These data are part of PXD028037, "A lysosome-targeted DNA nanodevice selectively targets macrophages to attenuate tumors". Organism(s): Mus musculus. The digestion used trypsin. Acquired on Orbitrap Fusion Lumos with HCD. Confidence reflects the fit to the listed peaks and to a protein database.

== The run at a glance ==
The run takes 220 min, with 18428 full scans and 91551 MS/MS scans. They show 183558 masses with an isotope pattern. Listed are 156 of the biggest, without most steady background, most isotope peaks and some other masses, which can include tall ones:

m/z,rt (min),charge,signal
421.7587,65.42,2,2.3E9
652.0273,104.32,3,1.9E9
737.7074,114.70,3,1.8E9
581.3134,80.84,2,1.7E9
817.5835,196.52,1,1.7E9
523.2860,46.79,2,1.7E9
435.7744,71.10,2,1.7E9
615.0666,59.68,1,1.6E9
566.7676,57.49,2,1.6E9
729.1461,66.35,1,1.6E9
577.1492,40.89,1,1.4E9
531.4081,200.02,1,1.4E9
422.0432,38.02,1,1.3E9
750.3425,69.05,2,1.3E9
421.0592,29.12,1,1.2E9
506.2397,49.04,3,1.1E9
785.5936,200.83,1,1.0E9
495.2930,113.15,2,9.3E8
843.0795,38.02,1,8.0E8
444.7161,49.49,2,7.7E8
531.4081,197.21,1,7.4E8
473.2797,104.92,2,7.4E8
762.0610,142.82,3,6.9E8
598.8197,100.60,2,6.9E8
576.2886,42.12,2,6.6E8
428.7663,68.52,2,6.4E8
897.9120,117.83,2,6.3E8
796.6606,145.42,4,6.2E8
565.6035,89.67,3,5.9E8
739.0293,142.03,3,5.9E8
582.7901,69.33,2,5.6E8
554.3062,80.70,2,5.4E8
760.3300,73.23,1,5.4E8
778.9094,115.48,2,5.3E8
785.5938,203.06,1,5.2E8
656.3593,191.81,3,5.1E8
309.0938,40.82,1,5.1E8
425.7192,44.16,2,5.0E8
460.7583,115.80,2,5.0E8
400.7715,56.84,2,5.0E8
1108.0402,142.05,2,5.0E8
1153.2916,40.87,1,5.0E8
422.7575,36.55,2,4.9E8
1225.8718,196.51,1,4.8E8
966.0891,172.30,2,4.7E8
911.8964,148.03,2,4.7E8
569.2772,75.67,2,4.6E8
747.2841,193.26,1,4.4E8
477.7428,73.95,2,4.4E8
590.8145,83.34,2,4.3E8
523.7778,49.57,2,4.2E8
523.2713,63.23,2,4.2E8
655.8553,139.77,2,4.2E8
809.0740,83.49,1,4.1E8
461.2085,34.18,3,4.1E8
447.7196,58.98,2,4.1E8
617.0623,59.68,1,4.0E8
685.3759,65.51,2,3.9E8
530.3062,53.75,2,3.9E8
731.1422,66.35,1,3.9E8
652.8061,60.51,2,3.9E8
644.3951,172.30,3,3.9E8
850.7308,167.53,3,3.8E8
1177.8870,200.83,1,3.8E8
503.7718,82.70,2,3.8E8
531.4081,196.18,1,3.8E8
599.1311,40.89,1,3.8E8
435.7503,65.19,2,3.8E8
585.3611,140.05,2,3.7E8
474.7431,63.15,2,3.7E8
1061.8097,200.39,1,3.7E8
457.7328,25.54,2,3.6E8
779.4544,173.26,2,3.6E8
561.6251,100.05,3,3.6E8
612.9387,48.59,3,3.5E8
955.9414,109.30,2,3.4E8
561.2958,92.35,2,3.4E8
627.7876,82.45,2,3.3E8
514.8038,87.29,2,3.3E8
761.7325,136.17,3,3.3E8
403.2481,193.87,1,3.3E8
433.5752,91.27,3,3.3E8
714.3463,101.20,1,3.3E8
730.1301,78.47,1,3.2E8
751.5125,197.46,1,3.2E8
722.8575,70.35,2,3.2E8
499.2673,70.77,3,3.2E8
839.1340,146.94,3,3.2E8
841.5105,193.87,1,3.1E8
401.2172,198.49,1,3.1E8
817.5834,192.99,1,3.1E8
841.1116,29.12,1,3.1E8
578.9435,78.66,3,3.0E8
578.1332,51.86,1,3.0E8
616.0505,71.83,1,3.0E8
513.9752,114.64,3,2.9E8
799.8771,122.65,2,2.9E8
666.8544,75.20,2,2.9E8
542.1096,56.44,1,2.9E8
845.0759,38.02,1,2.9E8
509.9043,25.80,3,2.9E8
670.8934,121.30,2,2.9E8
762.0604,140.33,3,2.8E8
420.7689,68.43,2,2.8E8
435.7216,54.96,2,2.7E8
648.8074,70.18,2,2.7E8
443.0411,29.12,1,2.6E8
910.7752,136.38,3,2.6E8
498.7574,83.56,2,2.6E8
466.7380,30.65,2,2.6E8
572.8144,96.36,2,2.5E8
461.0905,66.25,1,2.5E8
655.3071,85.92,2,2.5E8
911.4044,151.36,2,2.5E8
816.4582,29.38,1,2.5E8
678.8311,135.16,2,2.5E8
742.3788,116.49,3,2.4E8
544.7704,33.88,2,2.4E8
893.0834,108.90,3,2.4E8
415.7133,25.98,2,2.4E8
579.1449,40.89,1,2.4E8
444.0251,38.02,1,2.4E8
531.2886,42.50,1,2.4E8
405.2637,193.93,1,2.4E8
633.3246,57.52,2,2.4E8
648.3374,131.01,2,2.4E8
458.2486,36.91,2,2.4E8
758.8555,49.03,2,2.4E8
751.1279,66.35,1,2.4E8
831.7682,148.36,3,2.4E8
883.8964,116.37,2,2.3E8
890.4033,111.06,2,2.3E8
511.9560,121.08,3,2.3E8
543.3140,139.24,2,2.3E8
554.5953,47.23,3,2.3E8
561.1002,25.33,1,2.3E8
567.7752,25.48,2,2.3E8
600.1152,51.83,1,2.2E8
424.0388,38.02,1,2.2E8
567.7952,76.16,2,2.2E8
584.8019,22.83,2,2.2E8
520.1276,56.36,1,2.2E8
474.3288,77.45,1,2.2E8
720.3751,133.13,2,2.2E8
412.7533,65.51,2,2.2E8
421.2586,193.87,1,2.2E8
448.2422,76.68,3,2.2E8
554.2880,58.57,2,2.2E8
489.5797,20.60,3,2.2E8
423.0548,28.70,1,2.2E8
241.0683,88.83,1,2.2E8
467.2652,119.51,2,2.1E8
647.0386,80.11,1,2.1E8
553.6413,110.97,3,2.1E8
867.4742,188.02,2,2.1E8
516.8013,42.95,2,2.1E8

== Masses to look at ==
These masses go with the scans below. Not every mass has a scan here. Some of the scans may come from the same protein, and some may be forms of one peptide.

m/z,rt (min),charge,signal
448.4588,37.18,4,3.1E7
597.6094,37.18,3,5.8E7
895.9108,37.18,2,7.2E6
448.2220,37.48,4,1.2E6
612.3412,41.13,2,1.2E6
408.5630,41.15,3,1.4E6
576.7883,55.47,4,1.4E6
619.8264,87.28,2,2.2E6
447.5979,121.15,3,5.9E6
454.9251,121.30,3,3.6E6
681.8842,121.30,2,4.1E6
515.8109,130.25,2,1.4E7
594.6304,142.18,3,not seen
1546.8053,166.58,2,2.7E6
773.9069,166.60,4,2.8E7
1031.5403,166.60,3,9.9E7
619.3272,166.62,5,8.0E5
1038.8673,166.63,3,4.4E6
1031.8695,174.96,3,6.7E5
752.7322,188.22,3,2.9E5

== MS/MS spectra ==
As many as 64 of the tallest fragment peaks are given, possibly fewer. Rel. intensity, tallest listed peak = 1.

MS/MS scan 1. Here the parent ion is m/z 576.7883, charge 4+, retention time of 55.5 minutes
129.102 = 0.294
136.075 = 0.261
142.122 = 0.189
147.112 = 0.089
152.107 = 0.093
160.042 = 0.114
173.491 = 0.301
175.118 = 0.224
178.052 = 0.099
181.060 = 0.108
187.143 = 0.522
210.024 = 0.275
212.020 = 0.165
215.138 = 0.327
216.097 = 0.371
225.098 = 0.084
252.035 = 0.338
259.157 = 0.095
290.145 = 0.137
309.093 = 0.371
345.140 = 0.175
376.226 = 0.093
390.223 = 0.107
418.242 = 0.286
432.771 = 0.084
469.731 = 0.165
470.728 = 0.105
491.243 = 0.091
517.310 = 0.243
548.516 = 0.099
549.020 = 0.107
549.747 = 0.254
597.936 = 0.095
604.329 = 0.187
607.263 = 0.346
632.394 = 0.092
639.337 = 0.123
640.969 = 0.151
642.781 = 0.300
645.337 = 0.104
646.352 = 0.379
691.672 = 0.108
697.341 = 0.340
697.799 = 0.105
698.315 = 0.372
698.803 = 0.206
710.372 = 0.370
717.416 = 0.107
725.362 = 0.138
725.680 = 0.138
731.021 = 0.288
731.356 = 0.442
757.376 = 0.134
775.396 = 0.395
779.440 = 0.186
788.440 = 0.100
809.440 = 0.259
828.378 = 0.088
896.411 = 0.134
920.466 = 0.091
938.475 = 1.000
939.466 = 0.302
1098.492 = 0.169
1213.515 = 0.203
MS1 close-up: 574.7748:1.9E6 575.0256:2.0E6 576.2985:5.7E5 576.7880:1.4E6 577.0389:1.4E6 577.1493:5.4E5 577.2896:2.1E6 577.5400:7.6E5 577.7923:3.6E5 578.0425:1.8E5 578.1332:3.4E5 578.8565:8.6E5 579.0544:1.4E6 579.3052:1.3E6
Suggested sequence: LTGIKHELQAN[Deamidated]C[Carbamidomethyl]YEEVKDR 99%
Labelled peaks:
129.102 = 0.294 unassigned
136.075 = 0.261 imm(Y)
142.122 = 0.189 unassigned
147.112 = 0.089 unassigned
152.107 = 0.093 unassigned
160.042 = 0.114 unassigned
173.491 = 0.301 unassigned
175.118 = 0.224 y1
178.052 = 0.099 unassigned
181.060 = 0.108 unassigned
187.143 = 0.522 a2
210.024 = 0.275 unassigned
212.020 = 0.165 unassigned
215.138 = 0.327 b2
216.097 = 0.371 unassigned
225.098 = 0.084 unassigned
252.035 = 0.338 unassigned
259.157 = 0.095 y4++
290.145 = 0.137 y2
309.093 = 0.371 unassigned
345.140 = 0.175 unassigned
376.226 = 0.093 unassigned
390.223 = 0.107 b7++
418.242 = 0.286 y3
432.771 = 0.084 unassigned
469.731 = 0.165 y7++
470.728 = 0.105 unassigned
491.243 = 0.091 unassigned
517.310 = 0.243 y4
548.516 = 0.099 y18++++
549.020 = 0.107 unassigned
549.747 = 0.254 y8++
597.936 = 0.095 y14+++
604.329 = 0.187 unassigned
607.263 = 0.346 y9++
632.394 = 0.092 b6-H2O
639.337 = 0.123 unassigned
640.969 = 0.151 unassigned
642.781 = 0.300 y10++
645.337 = 0.104 unassigned
646.352 = 0.379 y5
691.672 = 0.108 unassigned
697.341 = 0.340 y17+++
697.799 = 0.105 y11-H2O++
698.315 = 0.372 unassigned
698.803 = 0.206 unassigned
710.372 = 0.370 unassigned
717.416 = 0.107 unassigned
725.362 = 0.138 unassigned
725.680 = 0.138 unassigned
731.021 = 0.288 y18+++
731.356 = 0.442 y18+++ isotope
757.376 = 0.134 y6-H2O
775.396 = 0.395 y6
779.440 = 0.186 b7
788.440 = 0.100 unassigned
809.440 = 0.259 unassigned
828.378 = 0.088 unassigned
896.411 = 0.134 y14++
920.466 = 0.091 unassigned
938.475 = 1.000 unassigned
939.466 = 0.302 unassigned
1098.492 = 0.169 y8
1213.515 = 0.203 y9

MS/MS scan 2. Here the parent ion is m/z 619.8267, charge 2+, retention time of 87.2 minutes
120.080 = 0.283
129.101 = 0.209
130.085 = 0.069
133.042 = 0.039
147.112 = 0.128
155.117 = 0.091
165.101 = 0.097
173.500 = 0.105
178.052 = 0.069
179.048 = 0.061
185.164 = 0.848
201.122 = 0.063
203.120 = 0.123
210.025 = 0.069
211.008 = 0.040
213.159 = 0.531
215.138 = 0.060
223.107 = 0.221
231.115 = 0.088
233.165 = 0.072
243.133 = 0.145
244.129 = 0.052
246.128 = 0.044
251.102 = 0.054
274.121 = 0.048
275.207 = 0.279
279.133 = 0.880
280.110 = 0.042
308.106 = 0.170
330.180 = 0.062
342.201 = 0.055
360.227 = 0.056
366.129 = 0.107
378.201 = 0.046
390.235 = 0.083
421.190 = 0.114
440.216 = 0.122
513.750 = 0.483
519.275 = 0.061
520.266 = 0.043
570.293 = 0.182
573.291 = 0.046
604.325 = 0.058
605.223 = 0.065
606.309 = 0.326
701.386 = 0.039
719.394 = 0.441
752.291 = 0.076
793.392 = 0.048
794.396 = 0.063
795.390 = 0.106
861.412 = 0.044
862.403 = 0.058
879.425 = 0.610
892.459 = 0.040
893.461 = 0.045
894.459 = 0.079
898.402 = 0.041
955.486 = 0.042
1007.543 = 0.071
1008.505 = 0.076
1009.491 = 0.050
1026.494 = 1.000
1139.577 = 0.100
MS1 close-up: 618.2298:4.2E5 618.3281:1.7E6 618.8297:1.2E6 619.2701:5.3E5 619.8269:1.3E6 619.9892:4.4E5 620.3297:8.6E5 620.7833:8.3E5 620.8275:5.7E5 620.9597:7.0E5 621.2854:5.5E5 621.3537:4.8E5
Suggested sequence: VLFC[Carbamidomethyl]LSEDKK 99%
Labelled peaks:
120.080 = 0.283 imm(F)
129.101 = 0.209 y1-H2O
130.085 = 0.069 y1-NH3
133.042 = 0.039 imm(C(cam))
147.112 = 0.128 y1
155.117 = 0.091 unassigned
165.101 = 0.097 unassigned
173.500 = 0.105 unassigned
178.052 = 0.069 unassigned
179.048 = 0.061 unassigned
185.164 = 0.848 a2
201.122 = 0.063 LS internal
203.120 = 0.123 unassigned
210.025 = 0.069 unassigned
211.008 = 0.040 unassigned
213.159 = 0.531 b2
215.138 = 0.060 unassigned
223.107 = 0.221 unassigned
231.115 = 0.088 unassigned
233.165 = 0.072 unassigned
243.133 = 0.145 unassigned
244.129 = 0.052 DK internal
246.128 = 0.044 C[Carbamidomethyl]L-CO internal
251.102 = 0.054 unassigned
274.121 = 0.048 C[Carbamidomethyl]L internal
275.207 = 0.279 y2
279.133 = 0.880 unassigned
280.110 = 0.042 FC[Carbamidomethyl]-CO internal
308.106 = 0.170 FC[Carbamidomethyl] internal
330.180 = 0.062 unassigned
342.201 = 0.055 unassigned
360.227 = 0.056 b3
366.129 = 0.107 unassigned
378.201 = 0.046 unassigned
390.235 = 0.083 y3
421.190 = 0.114 LFC[Carbamidomethyl] internal
440.216 = 0.122 y7++
513.750 = 0.483 y8++
519.275 = 0.061 y4
520.266 = 0.043 unassigned
570.293 = 0.182 y9++
573.291 = 0.046 unassigned
604.325 = 0.058 unassigned
605.223 = 0.065 unassigned
606.309 = 0.326 y5
701.386 = 0.039 y6-H2O
719.394 = 0.441 y6
752.291 = 0.076 unassigned
793.392 = 0.048 unassigned
794.396 = 0.063 unassigned
795.390 = 0.106 unassigned
861.412 = 0.044 y7-H2O
862.403 = 0.058 y7-NH3
879.425 = 0.610 y7
892.459 = 0.040 unassigned
893.461 = 0.045 unassigned
894.459 = 0.079 unassigned
898.402 = 0.041 unassigned
955.486 = 0.042 unassigned
1007.543 = 0.071 unassigned
1008.505 = 0.076 unassigned
1009.491 = 0.050 unassigned
1026.494 = 1.000 y8
1139.577 = 0.100 y9

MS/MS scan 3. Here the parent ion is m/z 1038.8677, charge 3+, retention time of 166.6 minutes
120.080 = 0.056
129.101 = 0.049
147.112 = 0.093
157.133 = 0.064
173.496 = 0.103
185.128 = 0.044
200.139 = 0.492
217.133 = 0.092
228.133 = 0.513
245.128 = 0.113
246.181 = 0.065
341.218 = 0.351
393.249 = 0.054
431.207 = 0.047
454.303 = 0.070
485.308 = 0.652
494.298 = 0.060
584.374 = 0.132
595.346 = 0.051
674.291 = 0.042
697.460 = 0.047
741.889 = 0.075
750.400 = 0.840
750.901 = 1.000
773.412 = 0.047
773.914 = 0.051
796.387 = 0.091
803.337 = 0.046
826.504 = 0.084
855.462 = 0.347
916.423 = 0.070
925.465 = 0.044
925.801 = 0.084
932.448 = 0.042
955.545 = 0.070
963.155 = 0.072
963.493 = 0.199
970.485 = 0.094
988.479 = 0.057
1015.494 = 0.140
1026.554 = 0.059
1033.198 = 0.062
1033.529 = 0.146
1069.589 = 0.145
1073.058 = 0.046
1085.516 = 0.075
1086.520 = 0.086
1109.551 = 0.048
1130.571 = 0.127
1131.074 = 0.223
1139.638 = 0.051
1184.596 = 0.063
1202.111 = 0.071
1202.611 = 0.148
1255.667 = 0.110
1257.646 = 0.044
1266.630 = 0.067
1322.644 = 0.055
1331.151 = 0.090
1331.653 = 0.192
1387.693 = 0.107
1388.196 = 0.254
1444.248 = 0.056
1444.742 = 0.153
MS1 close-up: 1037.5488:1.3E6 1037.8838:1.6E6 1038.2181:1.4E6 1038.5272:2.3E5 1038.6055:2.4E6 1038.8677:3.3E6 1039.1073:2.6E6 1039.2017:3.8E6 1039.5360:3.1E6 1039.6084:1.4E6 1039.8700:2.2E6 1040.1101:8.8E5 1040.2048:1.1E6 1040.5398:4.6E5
Suggested sequence: NIILEEGKEILVGDVGQTVDDPYTTFVK and a sodium ion in place of a proton (+21.982 Da), position not fixed by the fragments 90%
Labelled peaks:
120.080 = 0.056 imm(F)
129.101 = 0.049 y1-H2O
147.112 = 0.093 y1
157.133 = 0.064 unassigned
173.496 = 0.103 unassigned
185.128 = 0.044 unassigned
200.139 = 0.492 a2
217.133 = 0.092 unassigned
228.133 = 0.513 b2
245.128 = 0.113 unassigned
246.181 = 0.065 y2
341.218 = 0.351 b3
393.249 = 0.054 y3
431.207 = 0.047 unassigned
454.303 = 0.070 b4
485.308 = 0.652 unassigned
494.298 = 0.060 y4
584.374 = 0.132 unassigned
595.346 = 0.051 y5
674.291 = 0.042 unassigned
697.460 = 0.047 unassigned
741.889 = 0.075 unassigned
750.400 = 0.840 unassigned
750.901 = 1.000 unassigned
773.412 = 0.047 b14++
773.914 = 0.051 b14++ isotope
796.387 = 0.091 unassigned
803.337 = 0.046 unassigned
826.504 = 0.084 unassigned
855.462 = 0.347 y7
916.423 = 0.070 unassigned
925.465 = 0.044 y25+++
925.801 = 0.084 y25+++ isotope
932.448 = 0.042 unassigned
955.545 = 0.070 unassigned
963.155 = 0.072 y26+++
963.493 = 0.199 y26+++ isotope
970.485 = 0.094 y8
988.479 = 0.057 y18++
1015.494 = 0.140 unassigned
1026.554 = 0.059 b9
1033.198 = 0.062 precursor-NH3+++
1033.529 = 0.146 precursor-NH3+++ isotope
1069.589 = 0.145 unassigned
1073.058 = 0.046 b20++
1085.516 = 0.075 y9
1086.520 = 0.086 y9 isotope
1109.551 = 0.048 y20++
1130.571 = 0.127 b21++
1131.074 = 0.223 b21++ isotope
1139.638 = 0.051 b10
1184.596 = 0.063 y10
1202.111 = 0.071 y22++
1202.611 = 0.148 y22++ isotope
1255.667 = 0.110 unassigned
1257.646 = 0.044 unassigned
1266.630 = 0.067 y23++
1322.644 = 0.055 y24-NH3++
1331.151 = 0.090 y24++
1331.653 = 0.192 y24++ isotope
1387.693 = 0.107 y25++
1388.196 = 0.254 y25++ isotope
1444.248 = 0.056 y26++
1444.742 = 0.153 y26++ isotope

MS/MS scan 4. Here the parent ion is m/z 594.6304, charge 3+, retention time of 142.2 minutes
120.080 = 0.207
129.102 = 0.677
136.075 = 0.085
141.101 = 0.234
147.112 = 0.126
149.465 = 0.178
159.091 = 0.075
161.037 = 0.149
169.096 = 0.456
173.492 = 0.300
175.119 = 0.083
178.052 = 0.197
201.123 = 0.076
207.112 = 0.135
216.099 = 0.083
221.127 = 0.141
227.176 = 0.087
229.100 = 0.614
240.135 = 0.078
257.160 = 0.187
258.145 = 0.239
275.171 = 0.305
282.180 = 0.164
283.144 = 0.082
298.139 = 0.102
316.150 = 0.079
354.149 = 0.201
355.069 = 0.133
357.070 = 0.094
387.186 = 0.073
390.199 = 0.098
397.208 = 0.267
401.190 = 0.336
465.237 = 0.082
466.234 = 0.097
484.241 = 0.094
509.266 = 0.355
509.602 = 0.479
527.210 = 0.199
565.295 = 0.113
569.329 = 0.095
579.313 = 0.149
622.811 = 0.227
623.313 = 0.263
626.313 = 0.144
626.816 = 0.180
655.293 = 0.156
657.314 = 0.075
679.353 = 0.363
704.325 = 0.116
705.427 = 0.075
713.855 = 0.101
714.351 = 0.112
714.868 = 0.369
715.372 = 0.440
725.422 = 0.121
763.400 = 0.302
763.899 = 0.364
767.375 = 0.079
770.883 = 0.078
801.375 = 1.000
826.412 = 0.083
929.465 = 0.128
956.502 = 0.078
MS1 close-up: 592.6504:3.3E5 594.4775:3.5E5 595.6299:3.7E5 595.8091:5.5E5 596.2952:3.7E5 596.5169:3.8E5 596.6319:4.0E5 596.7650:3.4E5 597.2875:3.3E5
Suggested sequence: C[Pyro-carbamidomethyl]IPALDSLKPANEDQK 75%
Labelled peaks:
120.080 = 0.207 unassigned
129.102 = 0.677 y1-H2O
136.075 = 0.085 unassigned
141.101 = 0.234 unassigned
147.112 = 0.126 y1
149.465 = 0.178 unassigned
159.091 = 0.075 unassigned
161.037 = 0.149 unassigned
169.096 = 0.456 unassigned
173.492 = 0.300 unassigned
175.119 = 0.083 unassigned
178.052 = 0.197 unassigned
201.123 = 0.076 unassigned
207.112 = 0.135 unassigned
216.099 = 0.083 unassigned
221.127 = 0.141 unassigned
227.176 = 0.087 unassigned
229.100 = 0.614 a2
240.135 = 0.078 unassigned
257.160 = 0.187 y2-H2O
258.145 = 0.239 y2-NH3
275.171 = 0.305 y2
282.180 = 0.164 IPA internal
283.144 = 0.082 unassigned
298.139 = 0.102 LDS-H2O internal
316.150 = 0.079 LDS internal
354.149 = 0.201 b3
355.069 = 0.133 unassigned
357.070 = 0.094 unassigned
387.186 = 0.073 ALDS internal
390.199 = 0.098 y3
397.208 = 0.267 PALD internal
401.190 = 0.336 y7++
465.237 = 0.082 y8++
466.234 = 0.097 unassigned
484.241 = 0.094 PALDS internal
509.266 = 0.355 y14+++
509.602 = 0.479 y14+++ isotope
527.210 = 0.199 PANED internal
565.295 = 0.113 y10++
569.329 = 0.095 unassigned
579.313 = 0.149 unassigned
622.811 = 0.227 y11++
623.313 = 0.263 b12-H2O++
626.313 = 0.144 unassigned
626.816 = 0.180 unassigned
655.293 = 0.156 unassigned
657.314 = 0.075 unassigned
679.353 = 0.363 y12++
704.325 = 0.116 y6
705.427 = 0.075 unassigned
713.855 = 0.101 unassigned
714.351 = 0.112 unassigned
714.868 = 0.369 y13++
715.372 = 0.440 y13++ isotope
725.422 = 0.121 unassigned
763.400 = 0.302 y14++
763.899 = 0.364 y14++ isotope
767.375 = 0.079 unassigned
770.883 = 0.078 unassigned
801.375 = 1.000 y7
826.412 = 0.083 unassigned
929.465 = 0.128 y8
956.502 = 0.078 unassigned

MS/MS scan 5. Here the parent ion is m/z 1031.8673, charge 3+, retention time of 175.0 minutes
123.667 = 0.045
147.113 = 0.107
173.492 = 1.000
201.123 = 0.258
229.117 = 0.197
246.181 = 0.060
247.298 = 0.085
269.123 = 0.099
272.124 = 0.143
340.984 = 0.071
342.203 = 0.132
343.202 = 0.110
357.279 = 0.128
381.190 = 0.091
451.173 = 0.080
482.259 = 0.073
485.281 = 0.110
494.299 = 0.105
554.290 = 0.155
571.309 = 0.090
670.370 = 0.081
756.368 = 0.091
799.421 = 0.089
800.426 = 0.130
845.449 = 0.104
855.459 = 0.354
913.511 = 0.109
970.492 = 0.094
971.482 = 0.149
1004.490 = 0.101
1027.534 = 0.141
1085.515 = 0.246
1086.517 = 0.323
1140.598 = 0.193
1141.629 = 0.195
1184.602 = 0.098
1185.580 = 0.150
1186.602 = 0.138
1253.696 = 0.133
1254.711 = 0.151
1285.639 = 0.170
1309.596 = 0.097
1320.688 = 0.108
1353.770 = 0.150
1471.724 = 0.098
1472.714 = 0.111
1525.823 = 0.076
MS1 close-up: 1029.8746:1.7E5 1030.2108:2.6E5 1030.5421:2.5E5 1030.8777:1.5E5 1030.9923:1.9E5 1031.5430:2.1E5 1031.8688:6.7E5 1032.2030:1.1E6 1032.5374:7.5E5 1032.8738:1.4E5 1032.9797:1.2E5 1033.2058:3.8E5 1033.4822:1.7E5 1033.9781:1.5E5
Relative to scan 3, this peptide measures about 21.00 Da lighter. The peaks in common include scan 3's y1, y2, y4, y7, y8, y9 and y10.
Suggested sequence: N[Deamidated]IILEEGKEILVGDVGQTVDDPYTTFVK 90%
Labelled peaks:
123.667 = 0.045 unassigned
147.113 = 0.107 y1
173.492 = 1.000 unassigned
201.123 = 0.258 a2
229.117 = 0.197 b2
246.181 = 0.060 y2
247.298 = 0.085 unassigned
269.123 = 0.099 unassigned
272.124 = 0.143 VGD internal
340.984 = 0.071 unassigned
342.203 = 0.132 b3
343.202 = 0.110 unassigned
357.279 = 0.128 unassigned
381.190 = 0.091 unassigned
451.173 = 0.080 unassigned
482.259 = 0.073 unassigned
485.281 = 0.110 unassigned
494.299 = 0.105 y4
554.290 = 0.155 unassigned
571.309 = 0.090 unassigned
670.370 = 0.081 unassigned
756.368 = 0.091 unassigned
799.421 = 0.089 unassigned
800.426 = 0.130 unassigned
845.449 = 0.104 unassigned
855.459 = 0.354 y7
913.511 = 0.109 unassigned
970.492 = 0.094 y8
971.482 = 0.149 unassigned
1004.490 = 0.101 unassigned
1027.534 = 0.141 b9
1085.515 = 0.246 y9
1086.517 = 0.323 y9 isotope
1140.598 = 0.193 b10
1141.629 = 0.195 unassigned
1184.602 = 0.098 y10
1185.580 = 0.150 unassigned
1186.602 = 0.138 unassigned
1253.696 = 0.133 b11
1254.711 = 0.151 unassigned
1285.639 = 0.170 y11
1309.596 = 0.097 unassigned
1320.688 = 0.108 unassigned
1353.770 = 0.150 unassigned
1471.724 = 0.098 unassigned
1472.714 = 0.111 unassigned
1525.823 = 0.076 unassigned

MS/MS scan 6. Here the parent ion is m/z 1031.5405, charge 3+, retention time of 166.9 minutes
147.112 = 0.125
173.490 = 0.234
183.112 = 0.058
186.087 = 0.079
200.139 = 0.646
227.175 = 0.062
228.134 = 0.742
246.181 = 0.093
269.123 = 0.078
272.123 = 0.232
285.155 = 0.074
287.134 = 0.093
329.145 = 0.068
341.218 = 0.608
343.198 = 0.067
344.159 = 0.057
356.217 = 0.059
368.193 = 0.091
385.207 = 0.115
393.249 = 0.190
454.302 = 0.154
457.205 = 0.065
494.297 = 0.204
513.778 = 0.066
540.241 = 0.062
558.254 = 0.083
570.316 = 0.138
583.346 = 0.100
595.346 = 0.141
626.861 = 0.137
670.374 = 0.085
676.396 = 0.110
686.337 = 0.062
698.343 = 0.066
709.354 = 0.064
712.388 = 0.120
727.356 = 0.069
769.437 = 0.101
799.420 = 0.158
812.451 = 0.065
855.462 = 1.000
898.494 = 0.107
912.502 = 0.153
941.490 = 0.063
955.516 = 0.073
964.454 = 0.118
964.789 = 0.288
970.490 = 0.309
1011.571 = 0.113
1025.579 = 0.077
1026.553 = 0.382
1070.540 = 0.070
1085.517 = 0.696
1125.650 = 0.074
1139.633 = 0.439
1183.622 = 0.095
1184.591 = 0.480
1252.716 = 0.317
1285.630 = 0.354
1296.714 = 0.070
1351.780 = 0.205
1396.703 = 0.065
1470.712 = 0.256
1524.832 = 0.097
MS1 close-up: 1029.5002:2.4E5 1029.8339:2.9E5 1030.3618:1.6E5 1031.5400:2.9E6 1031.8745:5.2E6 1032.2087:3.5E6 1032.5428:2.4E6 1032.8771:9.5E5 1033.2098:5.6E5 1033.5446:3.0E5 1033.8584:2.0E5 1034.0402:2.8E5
Compared with scan 5, the neutral mass is about 0.98 Da lighter. Recurring here: that scan's y1, y2, y4, y7, y8, y9, y10 and y11. Shifted by that mass: scan 5's b2 to 228.134, b3 to 341.218, b9 to 1026.553, b10 to 1139.633, b11 to 1252.716.
Suggested sequence: NIILEEGKEILVGDVGQTVDDPYTTFVK 99%
Labelled peaks:
147.112 = 0.125 y1
173.490 = 0.234 unassigned
183.112 = 0.058 unassigned
186.087 = 0.079 GQ internal
200.139 = 0.646 a2
227.175 = 0.062 II internal
228.134 = 0.742 b2
246.181 = 0.093 y2
269.123 = 0.078 GQT-H2O internal
272.123 = 0.232 VGD internal
285.155 = 0.074 VGQ internal
287.134 = 0.093 GQT internal
329.145 = 0.068 GDVG internal
341.218 = 0.608 b3
343.198 = 0.067 unassigned
344.159 = 0.057 unassigned
356.217 = 0.059 ILE internal
368.193 = 0.091 unassigned
385.207 = 0.115 LVGD internal
393.249 = 0.190 y3
454.302 = 0.154 b4
457.205 = 0.065 unassigned
494.297 = 0.204 y4
513.778 = 0.066 b9++
540.241 = 0.062 unassigned
558.254 = 0.083 unassigned
570.316 = 0.138 b10++
583.346 = 0.100 b5
595.346 = 0.141 y5
626.861 = 0.137 b11++
670.374 = 0.085 unassigned
676.396 = 0.110 b12++
686.337 = 0.062 unassigned
698.343 = 0.066 y12-H2O++
709.354 = 0.064 PYTTFV internal
712.388 = 0.120 b6
727.356 = 0.069 unassigned
769.437 = 0.101 unassigned
799.420 = 0.158 unassigned
812.451 = 0.065 unassigned
855.462 = 1.000 y7
898.494 = 0.107 unassigned
912.502 = 0.153 unassigned
941.490 = 0.063 unassigned
955.516 = 0.073 unassigned
964.454 = 0.118 unassigned
964.789 = 0.288 unassigned
970.490 = 0.309 y8
1011.571 = 0.113 unassigned
1025.579 = 0.077 unassigned
1026.553 = 0.382 b9
1070.540 = 0.070 unassigned
1085.517 = 0.696 y9
1125.650 = 0.074 unassigned
1139.633 = 0.439 b10
1183.622 = 0.095 unassigned
1184.591 = 0.480 y10
1252.716 = 0.317 b11
1285.630 = 0.354 y11
1296.714 = 0.070 unassigned
1351.780 = 0.205 b12
1396.703 = 0.065 unassigned
1470.712 = 0.256 y13
1524.832 = 0.097 unassigned

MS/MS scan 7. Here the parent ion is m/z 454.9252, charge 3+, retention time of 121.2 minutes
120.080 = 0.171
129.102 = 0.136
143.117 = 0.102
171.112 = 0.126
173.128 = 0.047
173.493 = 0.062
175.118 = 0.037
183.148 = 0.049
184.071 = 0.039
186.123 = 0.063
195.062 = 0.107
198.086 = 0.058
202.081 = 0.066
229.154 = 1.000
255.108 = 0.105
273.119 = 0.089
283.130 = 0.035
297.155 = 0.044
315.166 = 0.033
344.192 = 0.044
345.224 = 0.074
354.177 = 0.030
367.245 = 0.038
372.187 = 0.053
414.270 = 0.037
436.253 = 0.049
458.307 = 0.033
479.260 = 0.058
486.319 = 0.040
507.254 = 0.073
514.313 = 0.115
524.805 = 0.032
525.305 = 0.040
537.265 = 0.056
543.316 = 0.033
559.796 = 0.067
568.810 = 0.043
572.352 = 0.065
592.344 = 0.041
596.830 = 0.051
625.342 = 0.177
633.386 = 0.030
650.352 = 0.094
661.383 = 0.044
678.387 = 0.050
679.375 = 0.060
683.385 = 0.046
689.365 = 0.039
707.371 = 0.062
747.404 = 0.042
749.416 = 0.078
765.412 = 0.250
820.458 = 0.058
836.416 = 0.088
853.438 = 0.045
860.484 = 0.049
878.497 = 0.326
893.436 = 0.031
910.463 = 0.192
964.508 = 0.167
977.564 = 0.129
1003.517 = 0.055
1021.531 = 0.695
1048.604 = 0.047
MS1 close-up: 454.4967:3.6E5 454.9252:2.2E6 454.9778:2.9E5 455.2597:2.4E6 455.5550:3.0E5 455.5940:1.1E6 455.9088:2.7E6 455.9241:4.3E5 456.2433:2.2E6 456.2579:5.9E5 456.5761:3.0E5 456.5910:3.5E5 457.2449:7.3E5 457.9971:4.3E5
Suggested sequence: unassigned

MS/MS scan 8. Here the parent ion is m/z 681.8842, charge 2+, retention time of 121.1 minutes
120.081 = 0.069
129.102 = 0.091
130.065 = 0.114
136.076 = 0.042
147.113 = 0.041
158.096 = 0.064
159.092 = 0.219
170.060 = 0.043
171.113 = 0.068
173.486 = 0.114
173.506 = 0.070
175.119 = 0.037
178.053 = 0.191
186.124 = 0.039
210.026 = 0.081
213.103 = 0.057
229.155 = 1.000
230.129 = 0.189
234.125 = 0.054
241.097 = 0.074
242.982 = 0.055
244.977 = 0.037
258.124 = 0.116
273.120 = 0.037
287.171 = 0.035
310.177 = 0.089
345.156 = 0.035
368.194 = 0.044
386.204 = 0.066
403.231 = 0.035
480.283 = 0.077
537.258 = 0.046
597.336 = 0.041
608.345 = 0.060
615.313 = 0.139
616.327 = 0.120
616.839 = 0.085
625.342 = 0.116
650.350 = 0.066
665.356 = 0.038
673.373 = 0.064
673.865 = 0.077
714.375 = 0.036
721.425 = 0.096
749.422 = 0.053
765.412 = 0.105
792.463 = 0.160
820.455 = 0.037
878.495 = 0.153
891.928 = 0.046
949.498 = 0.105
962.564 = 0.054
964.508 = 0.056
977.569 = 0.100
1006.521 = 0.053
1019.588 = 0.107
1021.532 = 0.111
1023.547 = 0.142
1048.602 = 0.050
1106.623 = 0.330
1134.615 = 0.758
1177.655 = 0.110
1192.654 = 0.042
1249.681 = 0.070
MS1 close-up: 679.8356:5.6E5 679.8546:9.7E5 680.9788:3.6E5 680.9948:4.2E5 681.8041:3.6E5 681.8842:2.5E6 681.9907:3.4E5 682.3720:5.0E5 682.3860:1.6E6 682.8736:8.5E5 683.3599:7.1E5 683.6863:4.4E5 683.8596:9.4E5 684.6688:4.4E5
Suggested sequence: LGGSAVISLEGKPL with a sodium ion in place of a proton (+21.982 Da); the site is not settled 90%
Labelled peaks:
120.081 = 0.069 unassigned
129.102 = 0.091 unassigned
130.065 = 0.114 unassigned
136.076 = 0.042 unassigned
147.113 = 0.041 unassigned
158.096 = 0.064 unassigned
159.092 = 0.219 unassigned
170.060 = 0.043 unassigned
171.113 = 0.068 b2
173.486 = 0.114 unassigned
173.506 = 0.070 unassigned
175.119 = 0.037 unassigned
178.053 = 0.191 unassigned
186.124 = 0.039 GK internal
210.026 = 0.081 unassigned
213.103 = 0.057 unassigned
229.155 = 1.000 y2
230.129 = 0.189 unassigned
234.125 = 0.054 unassigned
241.097 = 0.074 unassigned
242.982 = 0.055 unassigned
244.977 = 0.037 unassigned
258.124 = 0.116 unassigned
273.120 = 0.037 GGSA internal
287.171 = 0.035 unassigned
310.177 = 0.089 unassigned
345.156 = 0.035 unassigned
368.194 = 0.044 b5-H2O
386.204 = 0.066 b5
403.231 = 0.035 unassigned
480.283 = 0.077 y9-H2O++
537.258 = 0.046 unassigned
597.336 = 0.041 unassigned
608.345 = 0.060 unassigned
615.313 = 0.139 unassigned
616.327 = 0.120 unassigned
616.839 = 0.085 unassigned
625.342 = 0.116 y13++
650.350 = 0.066 unassigned
665.356 = 0.038 unassigned
673.373 = 0.064 precursor-NH3++
673.865 = 0.077 unassigned
714.375 = 0.036 unassigned
721.425 = 0.096 unassigned
749.422 = 0.053 unassigned
765.412 = 0.105 y7
792.463 = 0.160 unassigned
820.455 = 0.037 unassigned
878.495 = 0.153 y8
891.928 = 0.046 unassigned
949.498 = 0.105 b10
962.564 = 0.054 unassigned
964.508 = 0.056 unassigned
977.569 = 0.100 y9
1006.521 = 0.053 b11
1019.588 = 0.107 unassigned
1021.532 = 0.111 unassigned
1023.547 = 0.142 unassigned
1048.602 = 0.050 y10
1106.623 = 0.330 a12
1134.615 = 0.758 b12
1177.655 = 0.110 unassigned
1192.654 = 0.042 y12
1249.681 = 0.070 y13

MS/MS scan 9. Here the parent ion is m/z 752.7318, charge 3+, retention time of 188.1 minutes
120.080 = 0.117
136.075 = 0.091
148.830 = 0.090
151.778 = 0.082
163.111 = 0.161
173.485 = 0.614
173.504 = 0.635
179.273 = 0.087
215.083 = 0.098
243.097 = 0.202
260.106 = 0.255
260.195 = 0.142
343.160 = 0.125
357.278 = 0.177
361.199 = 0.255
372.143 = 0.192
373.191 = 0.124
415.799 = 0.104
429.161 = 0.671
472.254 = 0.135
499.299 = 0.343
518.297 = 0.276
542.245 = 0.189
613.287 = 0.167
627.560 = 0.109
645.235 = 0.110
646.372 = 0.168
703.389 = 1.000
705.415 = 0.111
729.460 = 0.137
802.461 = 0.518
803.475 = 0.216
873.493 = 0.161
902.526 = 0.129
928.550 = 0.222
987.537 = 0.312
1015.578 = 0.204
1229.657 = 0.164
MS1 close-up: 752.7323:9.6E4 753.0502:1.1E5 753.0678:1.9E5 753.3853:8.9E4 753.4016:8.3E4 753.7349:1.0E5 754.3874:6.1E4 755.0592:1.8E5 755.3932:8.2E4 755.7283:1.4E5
Suggested sequence: GAMLVQDVAGDVLNAVGFPLNR 90%
Labelled peaks:
120.080 = 0.117 imm(F)
136.075 = 0.091 unassigned
148.830 = 0.090 unassigned
151.778 = 0.082 unassigned
163.111 = 0.161 unassigned
173.485 = 0.614 unassigned
173.504 = 0.635 unassigned
179.273 = 0.087 unassigned
215.083 = 0.098 unassigned
243.097 = 0.202 unassigned
260.106 = 0.255 b3
260.195 = 0.142 unassigned
343.160 = 0.125 VQD internal
357.278 = 0.177 unassigned
361.199 = 0.255 unassigned
372.143 = 0.192 unassigned
373.191 = 0.124 b4
415.799 = 0.104 unassigned
429.161 = 0.671 unassigned
472.254 = 0.135 b5
499.299 = 0.343 y4
518.297 = 0.276 unassigned
542.245 = 0.189 unassigned
613.287 = 0.167 unassigned
627.560 = 0.109 unassigned
645.235 = 0.110 unassigned
646.372 = 0.168 y5
703.389 = 1.000 y6
705.415 = 0.111 unassigned
729.460 = 0.137 unassigned
802.461 = 0.518 y7
803.475 = 0.216 unassigned
873.493 = 0.161 y8
902.526 = 0.129 unassigned
928.550 = 0.222 unassigned
987.537 = 0.312 y9
1015.578 = 0.204 unassigned
1229.657 = 0.164 unassigned

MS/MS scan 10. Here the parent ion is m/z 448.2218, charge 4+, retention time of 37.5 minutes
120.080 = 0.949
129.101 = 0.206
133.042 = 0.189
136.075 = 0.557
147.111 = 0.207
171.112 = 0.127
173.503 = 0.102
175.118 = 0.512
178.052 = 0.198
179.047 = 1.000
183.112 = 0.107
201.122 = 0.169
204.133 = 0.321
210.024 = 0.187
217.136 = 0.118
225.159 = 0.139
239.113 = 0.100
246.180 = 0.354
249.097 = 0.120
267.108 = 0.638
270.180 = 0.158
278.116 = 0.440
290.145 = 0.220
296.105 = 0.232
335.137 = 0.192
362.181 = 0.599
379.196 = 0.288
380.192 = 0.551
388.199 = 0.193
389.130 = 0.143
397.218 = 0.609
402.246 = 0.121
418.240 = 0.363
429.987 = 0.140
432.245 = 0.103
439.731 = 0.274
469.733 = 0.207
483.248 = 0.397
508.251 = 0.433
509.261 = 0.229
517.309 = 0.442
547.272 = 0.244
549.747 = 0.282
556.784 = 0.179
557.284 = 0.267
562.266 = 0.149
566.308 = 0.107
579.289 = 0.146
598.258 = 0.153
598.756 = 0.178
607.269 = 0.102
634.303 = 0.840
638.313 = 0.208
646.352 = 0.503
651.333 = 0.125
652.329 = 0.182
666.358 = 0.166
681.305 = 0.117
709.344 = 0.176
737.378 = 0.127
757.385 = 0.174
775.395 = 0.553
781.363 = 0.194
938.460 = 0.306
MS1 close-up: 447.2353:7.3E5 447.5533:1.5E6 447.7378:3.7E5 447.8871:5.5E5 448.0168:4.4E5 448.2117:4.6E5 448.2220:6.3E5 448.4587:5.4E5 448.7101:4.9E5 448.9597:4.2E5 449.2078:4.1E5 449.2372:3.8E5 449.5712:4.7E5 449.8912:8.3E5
Suggested sequence: HELQANC[Carbamidomethyl]YEKVKDR 98%
Labelled peaks:
120.080 = 0.949 unassigned
129.101 = 0.206 unassigned
133.042 = 0.189 imm(C(cam))
136.075 = 0.557 imm(Y)
147.111 = 0.207 unassigned
171.112 = 0.127 unassigned
173.503 = 0.102 unassigned
175.118 = 0.512 y1
178.052 = 0.198 unassigned
179.047 = 1.000 unassigned
183.112 = 0.107 unassigned
201.122 = 0.169 unassigned
204.133 = 0.321 unassigned
210.024 = 0.187 unassigned
217.136 = 0.118 unassigned
225.159 = 0.139 unassigned
239.113 = 0.100 a2
246.180 = 0.354 unassigned
249.097 = 0.120 b2-H2O
267.108 = 0.638 b2
270.180 = 0.158 unassigned
278.116 = 0.440 unassigned
290.145 = 0.220 y2
296.105 = 0.232 unassigned
335.137 = 0.192 unassigned
362.181 = 0.599 b3-H2O
379.196 = 0.288 unassigned
380.192 = 0.551 b3
388.199 = 0.193 unassigned
389.130 = 0.143 unassigned
397.218 = 0.609 unassigned
402.246 = 0.121 unassigned
418.240 = 0.363 y3
429.987 = 0.140 unassigned
432.245 = 0.103 unassigned
439.731 = 0.274 unassigned
469.733 = 0.207 unassigned
483.248 = 0.397 unassigned
508.251 = 0.433 b4
509.261 = 0.229 unassigned
517.309 = 0.442 y4
547.272 = 0.244 unassigned
549.747 = 0.282 unassigned
556.784 = 0.179 unassigned
557.284 = 0.267 unassigned
562.266 = 0.149 b5-NH3
566.308 = 0.107 unassigned
579.289 = 0.146 b5
598.258 = 0.153 unassigned
598.756 = 0.178 unassigned
607.269 = 0.102 unassigned
634.303 = 0.840 unassigned
638.313 = 0.208 unassigned
646.352 = 0.503 unassigned
651.333 = 0.125 unassigned
652.329 = 0.182 unassigned
666.358 = 0.166 unassigned
681.305 = 0.117 unassigned
709.344 = 0.176 unassigned
737.378 = 0.127 unassigned
757.385 = 0.174 unassigned
775.395 = 0.553 unassigned
781.363 = 0.194 unassigned
938.460 = 0.306 unassigned

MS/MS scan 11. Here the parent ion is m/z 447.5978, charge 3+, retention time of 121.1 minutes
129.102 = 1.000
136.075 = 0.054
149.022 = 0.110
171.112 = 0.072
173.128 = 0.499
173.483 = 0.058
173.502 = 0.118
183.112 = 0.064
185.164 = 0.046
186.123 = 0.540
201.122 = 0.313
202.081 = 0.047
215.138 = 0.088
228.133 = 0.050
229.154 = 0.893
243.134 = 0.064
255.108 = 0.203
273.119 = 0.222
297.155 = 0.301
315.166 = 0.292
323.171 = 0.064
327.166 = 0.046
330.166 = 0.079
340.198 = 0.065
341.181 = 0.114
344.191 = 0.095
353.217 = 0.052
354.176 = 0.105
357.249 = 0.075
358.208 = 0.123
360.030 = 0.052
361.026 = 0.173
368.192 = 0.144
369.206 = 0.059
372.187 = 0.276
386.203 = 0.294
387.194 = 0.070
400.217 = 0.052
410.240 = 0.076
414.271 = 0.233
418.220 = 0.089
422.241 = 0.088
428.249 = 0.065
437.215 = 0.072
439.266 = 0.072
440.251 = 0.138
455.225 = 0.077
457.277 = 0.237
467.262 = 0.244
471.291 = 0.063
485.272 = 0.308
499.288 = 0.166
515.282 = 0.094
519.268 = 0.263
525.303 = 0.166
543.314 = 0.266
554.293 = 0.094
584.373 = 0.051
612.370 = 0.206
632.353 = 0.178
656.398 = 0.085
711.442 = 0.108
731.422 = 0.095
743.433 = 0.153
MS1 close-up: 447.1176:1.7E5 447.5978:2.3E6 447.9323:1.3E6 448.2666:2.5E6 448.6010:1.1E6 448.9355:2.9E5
Against scan 8, this peptide measures about 21.98 Da lighter. Shared peaks include that scan's b2, b5 and y2. Moved by the same mass: scan 8's y7 to 743.433.
Suggested sequence: LGGSAVISLEGKPL 99%
Labelled peaks:
129.102 = 1.000 unassigned
136.075 = 0.054 unassigned
149.022 = 0.110 unassigned
171.112 = 0.072 b2
173.128 = 0.499 unassigned
173.483 = 0.058 unassigned
173.502 = 0.118 unassigned
183.112 = 0.064 unassigned
185.164 = 0.046 unassigned
186.123 = 0.540 unassigned
201.122 = 0.313 unassigned
202.081 = 0.047 GGS internal
215.138 = 0.088 unassigned
228.133 = 0.050 b3
229.154 = 0.893 y2
243.134 = 0.064 unassigned
255.108 = 0.203 unassigned
273.119 = 0.222 GGSA internal
297.155 = 0.301 b4-H2O
315.166 = 0.292 b4
323.171 = 0.064 unassigned
327.166 = 0.046 unassigned
330.166 = 0.079 SLE internal
340.198 = 0.065 unassigned
341.181 = 0.114 unassigned
344.191 = 0.095 unassigned
353.217 = 0.052 unassigned
354.176 = 0.105 unassigned
357.249 = 0.075 y3
358.208 = 0.123 a5
360.030 = 0.052 unassigned
361.026 = 0.173 unassigned
368.192 = 0.144 b5-H2O
369.206 = 0.059 unassigned
372.187 = 0.276 unassigned
386.203 = 0.294 b5
387.194 = 0.070 unassigned
400.217 = 0.052 unassigned
410.240 = 0.076 unassigned
414.271 = 0.233 y4
418.220 = 0.089 unassigned
422.241 = 0.088 unassigned
428.249 = 0.065 LEGK internal
437.215 = 0.072 unassigned
439.266 = 0.072 unassigned
440.251 = 0.138 unassigned
455.225 = 0.077 unassigned
457.277 = 0.237 a6
467.262 = 0.244 b6-H2O
471.291 = 0.063 unassigned
485.272 = 0.308 b6
499.288 = 0.166 unassigned
515.282 = 0.094 unassigned
519.268 = 0.263 unassigned
525.303 = 0.166 y5-H2O
543.314 = 0.266 y5
554.293 = 0.094 unassigned
584.373 = 0.051 unassigned
612.370 = 0.206 unassigned
632.353 = 0.178 unassigned
656.398 = 0.085 y6
711.442 = 0.108 unassigned
731.422 = 0.095 unassigned
743.433 = 0.153 y7

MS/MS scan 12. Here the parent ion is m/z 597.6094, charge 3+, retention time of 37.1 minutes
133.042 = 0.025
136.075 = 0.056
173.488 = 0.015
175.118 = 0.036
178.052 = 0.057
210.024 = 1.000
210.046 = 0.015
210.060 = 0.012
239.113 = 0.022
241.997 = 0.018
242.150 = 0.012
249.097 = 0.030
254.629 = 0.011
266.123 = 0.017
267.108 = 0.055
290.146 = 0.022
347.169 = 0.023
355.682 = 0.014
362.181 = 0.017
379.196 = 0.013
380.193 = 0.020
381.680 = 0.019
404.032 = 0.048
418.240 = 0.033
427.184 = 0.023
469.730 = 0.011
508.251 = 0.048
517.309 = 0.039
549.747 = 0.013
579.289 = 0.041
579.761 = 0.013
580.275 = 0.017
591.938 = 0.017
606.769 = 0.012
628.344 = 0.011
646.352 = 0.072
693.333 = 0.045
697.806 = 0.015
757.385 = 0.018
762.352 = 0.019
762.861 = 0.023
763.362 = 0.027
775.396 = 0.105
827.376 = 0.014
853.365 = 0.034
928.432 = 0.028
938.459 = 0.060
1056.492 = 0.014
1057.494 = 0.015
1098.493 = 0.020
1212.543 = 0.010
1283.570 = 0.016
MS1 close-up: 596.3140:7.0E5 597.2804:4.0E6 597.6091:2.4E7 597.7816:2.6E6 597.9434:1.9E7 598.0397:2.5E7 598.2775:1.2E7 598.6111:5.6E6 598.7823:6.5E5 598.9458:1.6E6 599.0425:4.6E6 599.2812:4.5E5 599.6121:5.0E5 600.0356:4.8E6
Compared with scan 1, this peptide measures about 513.32 Da lighter. Shared peaks include scan 1's y2, y3, y4, y5, y6, y7++, y8 and y8++.
Suggested sequence: HELQANC[Carbamidomethyl]YEEVKDR 99%
Labelled peaks:
133.042 = 0.025 imm(C(cam))
136.075 = 0.056 imm(Y)
173.488 = 0.015 unassigned
175.118 = 0.036 y1
178.052 = 0.057 unassigned
210.024 = 1.000 unassigned
210.046 = 0.015 unassigned
210.060 = 0.012 unassigned
239.113 = 0.022 a2
241.997 = 0.018 unassigned
242.150 = 0.012 LQ internal
249.097 = 0.030 b2-H2O
254.629 = 0.011 b4++
266.123 = 0.017 unassigned
267.108 = 0.055 b2
290.146 = 0.022 y2
347.169 = 0.023 b6++
355.682 = 0.014 unassigned
362.181 = 0.017 b3-H2O
379.196 = 0.013 y6-H2O++
380.193 = 0.020 b3
381.680 = 0.019 unassigned
404.032 = 0.048 unassigned
418.240 = 0.033 y3
427.184 = 0.023 b7++
469.730 = 0.011 y7++
508.251 = 0.048 b4
517.309 = 0.039 y4
549.747 = 0.013 y8++
579.289 = 0.041 b5
579.761 = 0.013 unassigned
580.275 = 0.017 unassigned
591.938 = 0.017 precursor-NH3+++
606.769 = 0.012 y9++
628.344 = 0.011 y5-H2O
646.352 = 0.072 y5
693.333 = 0.045 b6
697.806 = 0.015 y11-NH3++
757.385 = 0.018 y6-H2O
762.352 = 0.019 unassigned
762.861 = 0.023 y12++
763.362 = 0.027 y12++ isotope
775.396 = 0.105 y6
827.376 = 0.014 y13++
853.365 = 0.034 b7
928.432 = 0.028 unassigned
938.459 = 0.060 y7
1056.492 = 0.014 unassigned
1057.494 = 0.015 unassigned
1098.493 = 0.020 y8
1212.543 = 0.010 y9
1283.570 = 0.016 y10

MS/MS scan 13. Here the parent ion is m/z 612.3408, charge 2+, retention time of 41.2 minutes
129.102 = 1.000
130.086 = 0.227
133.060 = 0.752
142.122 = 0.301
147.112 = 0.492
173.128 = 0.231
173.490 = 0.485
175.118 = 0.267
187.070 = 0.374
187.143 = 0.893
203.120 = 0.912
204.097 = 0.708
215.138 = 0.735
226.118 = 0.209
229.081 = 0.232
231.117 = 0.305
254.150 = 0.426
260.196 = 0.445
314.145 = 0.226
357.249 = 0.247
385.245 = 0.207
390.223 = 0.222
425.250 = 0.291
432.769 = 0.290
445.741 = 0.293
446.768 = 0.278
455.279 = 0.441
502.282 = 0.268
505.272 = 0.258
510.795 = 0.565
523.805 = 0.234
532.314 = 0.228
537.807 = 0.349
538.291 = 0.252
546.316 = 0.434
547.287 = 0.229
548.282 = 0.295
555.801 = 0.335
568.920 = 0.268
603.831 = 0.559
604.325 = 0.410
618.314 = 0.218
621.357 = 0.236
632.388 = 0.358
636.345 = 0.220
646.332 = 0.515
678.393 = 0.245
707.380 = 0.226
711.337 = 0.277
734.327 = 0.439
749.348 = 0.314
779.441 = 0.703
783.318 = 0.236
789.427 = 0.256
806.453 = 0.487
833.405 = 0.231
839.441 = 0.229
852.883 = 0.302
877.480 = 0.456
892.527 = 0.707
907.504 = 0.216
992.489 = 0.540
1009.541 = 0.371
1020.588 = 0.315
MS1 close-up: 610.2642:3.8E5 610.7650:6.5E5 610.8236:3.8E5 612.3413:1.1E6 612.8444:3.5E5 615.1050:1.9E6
Against scan 1, the neutral mass is about 1080.46 Da lighter. Shared peaks include scan 1's b2, b7 and b7++. Shifted by that mass: that scan's y9 to 133.060 (y1 here).
Suggested sequence: LTGIKHELQAN 99%
Labelled peaks:
129.102 = 1.000 unassigned
130.086 = 0.227 unassigned
133.060 = 0.752 y1
142.122 = 0.301 unassigned
147.112 = 0.492 unassigned
173.128 = 0.231 unassigned
173.490 = 0.485 unassigned
175.118 = 0.267 unassigned
187.070 = 0.374 y2-NH3
187.143 = 0.893 a2
203.120 = 0.912 unassigned
204.097 = 0.708 y2
215.138 = 0.735 b2
226.118 = 0.209 unassigned
229.081 = 0.232 unassigned
231.117 = 0.305 unassigned
254.150 = 0.426 b3-H2O
260.196 = 0.445 unassigned
314.145 = 0.226 y3-H2O
357.249 = 0.247 a4
385.245 = 0.207 b4
390.223 = 0.222 b7++
425.250 = 0.291 unassigned
432.769 = 0.290 unassigned
445.741 = 0.293 unassigned
446.768 = 0.278 b8++
455.279 = 0.441 unassigned
502.282 = 0.268 b9-NH3++
505.272 = 0.258 y9++
510.795 = 0.565 b9++
523.805 = 0.234 unassigned
532.314 = 0.228 unassigned
537.807 = 0.349 b10-NH3++
538.291 = 0.252 unassigned
546.316 = 0.434 b10++
547.287 = 0.229 y10-NH3++
548.282 = 0.295 unassigned
555.801 = 0.335 y10++
568.920 = 0.268 unassigned
603.831 = 0.559 precursor-NH3++
604.325 = 0.410 unassigned
618.314 = 0.218 unassigned
621.357 = 0.236 unassigned
632.388 = 0.358 b6-H2O
636.345 = 0.220 unassigned
646.332 = 0.515 unassigned
678.393 = 0.245 unassigned
707.380 = 0.226 unassigned
711.337 = 0.277 y6
734.327 = 0.439 unassigned
749.348 = 0.314 unassigned
779.441 = 0.703 b7
783.318 = 0.236 unassigned
789.427 = 0.256 unassigned
806.453 = 0.487 unassigned
833.405 = 0.231 unassigned
839.441 = 0.229 y7
852.883 = 0.302 unassigned
877.480 = 0.456 unassigned
892.527 = 0.707 b8
907.504 = 0.216 unassigned
992.489 = 0.540 unassigned
1009.541 = 0.371 y9
1020.588 = 0.315 b9

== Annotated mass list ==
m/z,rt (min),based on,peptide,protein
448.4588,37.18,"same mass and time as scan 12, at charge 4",HELQANC[Carbamidomethyl]YEEVKDR,Cfl1
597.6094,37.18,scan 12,HELQANC[Carbamidomethyl]YEEVKDR,Cfl1
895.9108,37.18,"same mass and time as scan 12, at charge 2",HELQANC[Carbamidomethyl]YEEVKDR,Cfl1
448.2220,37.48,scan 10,HELQANC[Carbamidomethyl]YEKVKDR,a variant or close relative of Cfl1
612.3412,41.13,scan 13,LTGIKHELQAN,Cfl1
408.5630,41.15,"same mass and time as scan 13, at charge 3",LTGIKHELQAN,Cfl1
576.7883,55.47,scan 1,LTGIKHELQAN[Deamidated]C[Carbamidomethyl]YEEVKDR,Cfl1
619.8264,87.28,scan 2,VLFC[Carbamidomethyl]LSEDKK,Cfl1
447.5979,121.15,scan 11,LGGSAVISLEGKPL,Cfl1
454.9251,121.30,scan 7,unknown,-
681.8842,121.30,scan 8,LGGSAVISLEGKPL with a sodium ion in place of a proton (+21.982 Da); the site is not settled,Cfl1
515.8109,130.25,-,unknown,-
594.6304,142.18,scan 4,C[Pyro-carbamidomethyl]IPALDSLKPANEDQK (uncertain),"Hspd1, if the peptide is right"
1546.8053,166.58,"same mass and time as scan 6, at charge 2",NIILEEGKEILVGDVGQTVDDPYTTFVK,Cfl1
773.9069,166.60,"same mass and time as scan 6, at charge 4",NIILEEGKEILVGDVGQTVDDPYTTFVK,Cfl1
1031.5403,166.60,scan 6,NIILEEGKEILVGDVGQTVDDPYTTFVK,Cfl1
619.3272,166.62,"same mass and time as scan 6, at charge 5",NIILEEGKEILVGDVGQTVDDPYTTFVK,Cfl1
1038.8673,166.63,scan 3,NIILEEGKEILVGDVGQTVDDPYTTFVK with a sodium ion in place of a proton (+21.982 Da); the site is not settled,Cfl1
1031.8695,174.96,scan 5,N[Deamidated]IILEEGKEILVGDVGQTVDDPYTTFVK,Cfl1
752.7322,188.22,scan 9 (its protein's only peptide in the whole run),GAMLVQDVAGDVLNAVGFPLNR,Uncharacterized protein (Q9D927) (rests on one peptide)

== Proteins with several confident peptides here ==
- Scans 1, 2, 3, 5, 6, 8, 10, 11, 12 and 13: 7 peptides of Cofilin-1 (Cfl1, P18760) or of its close relatives.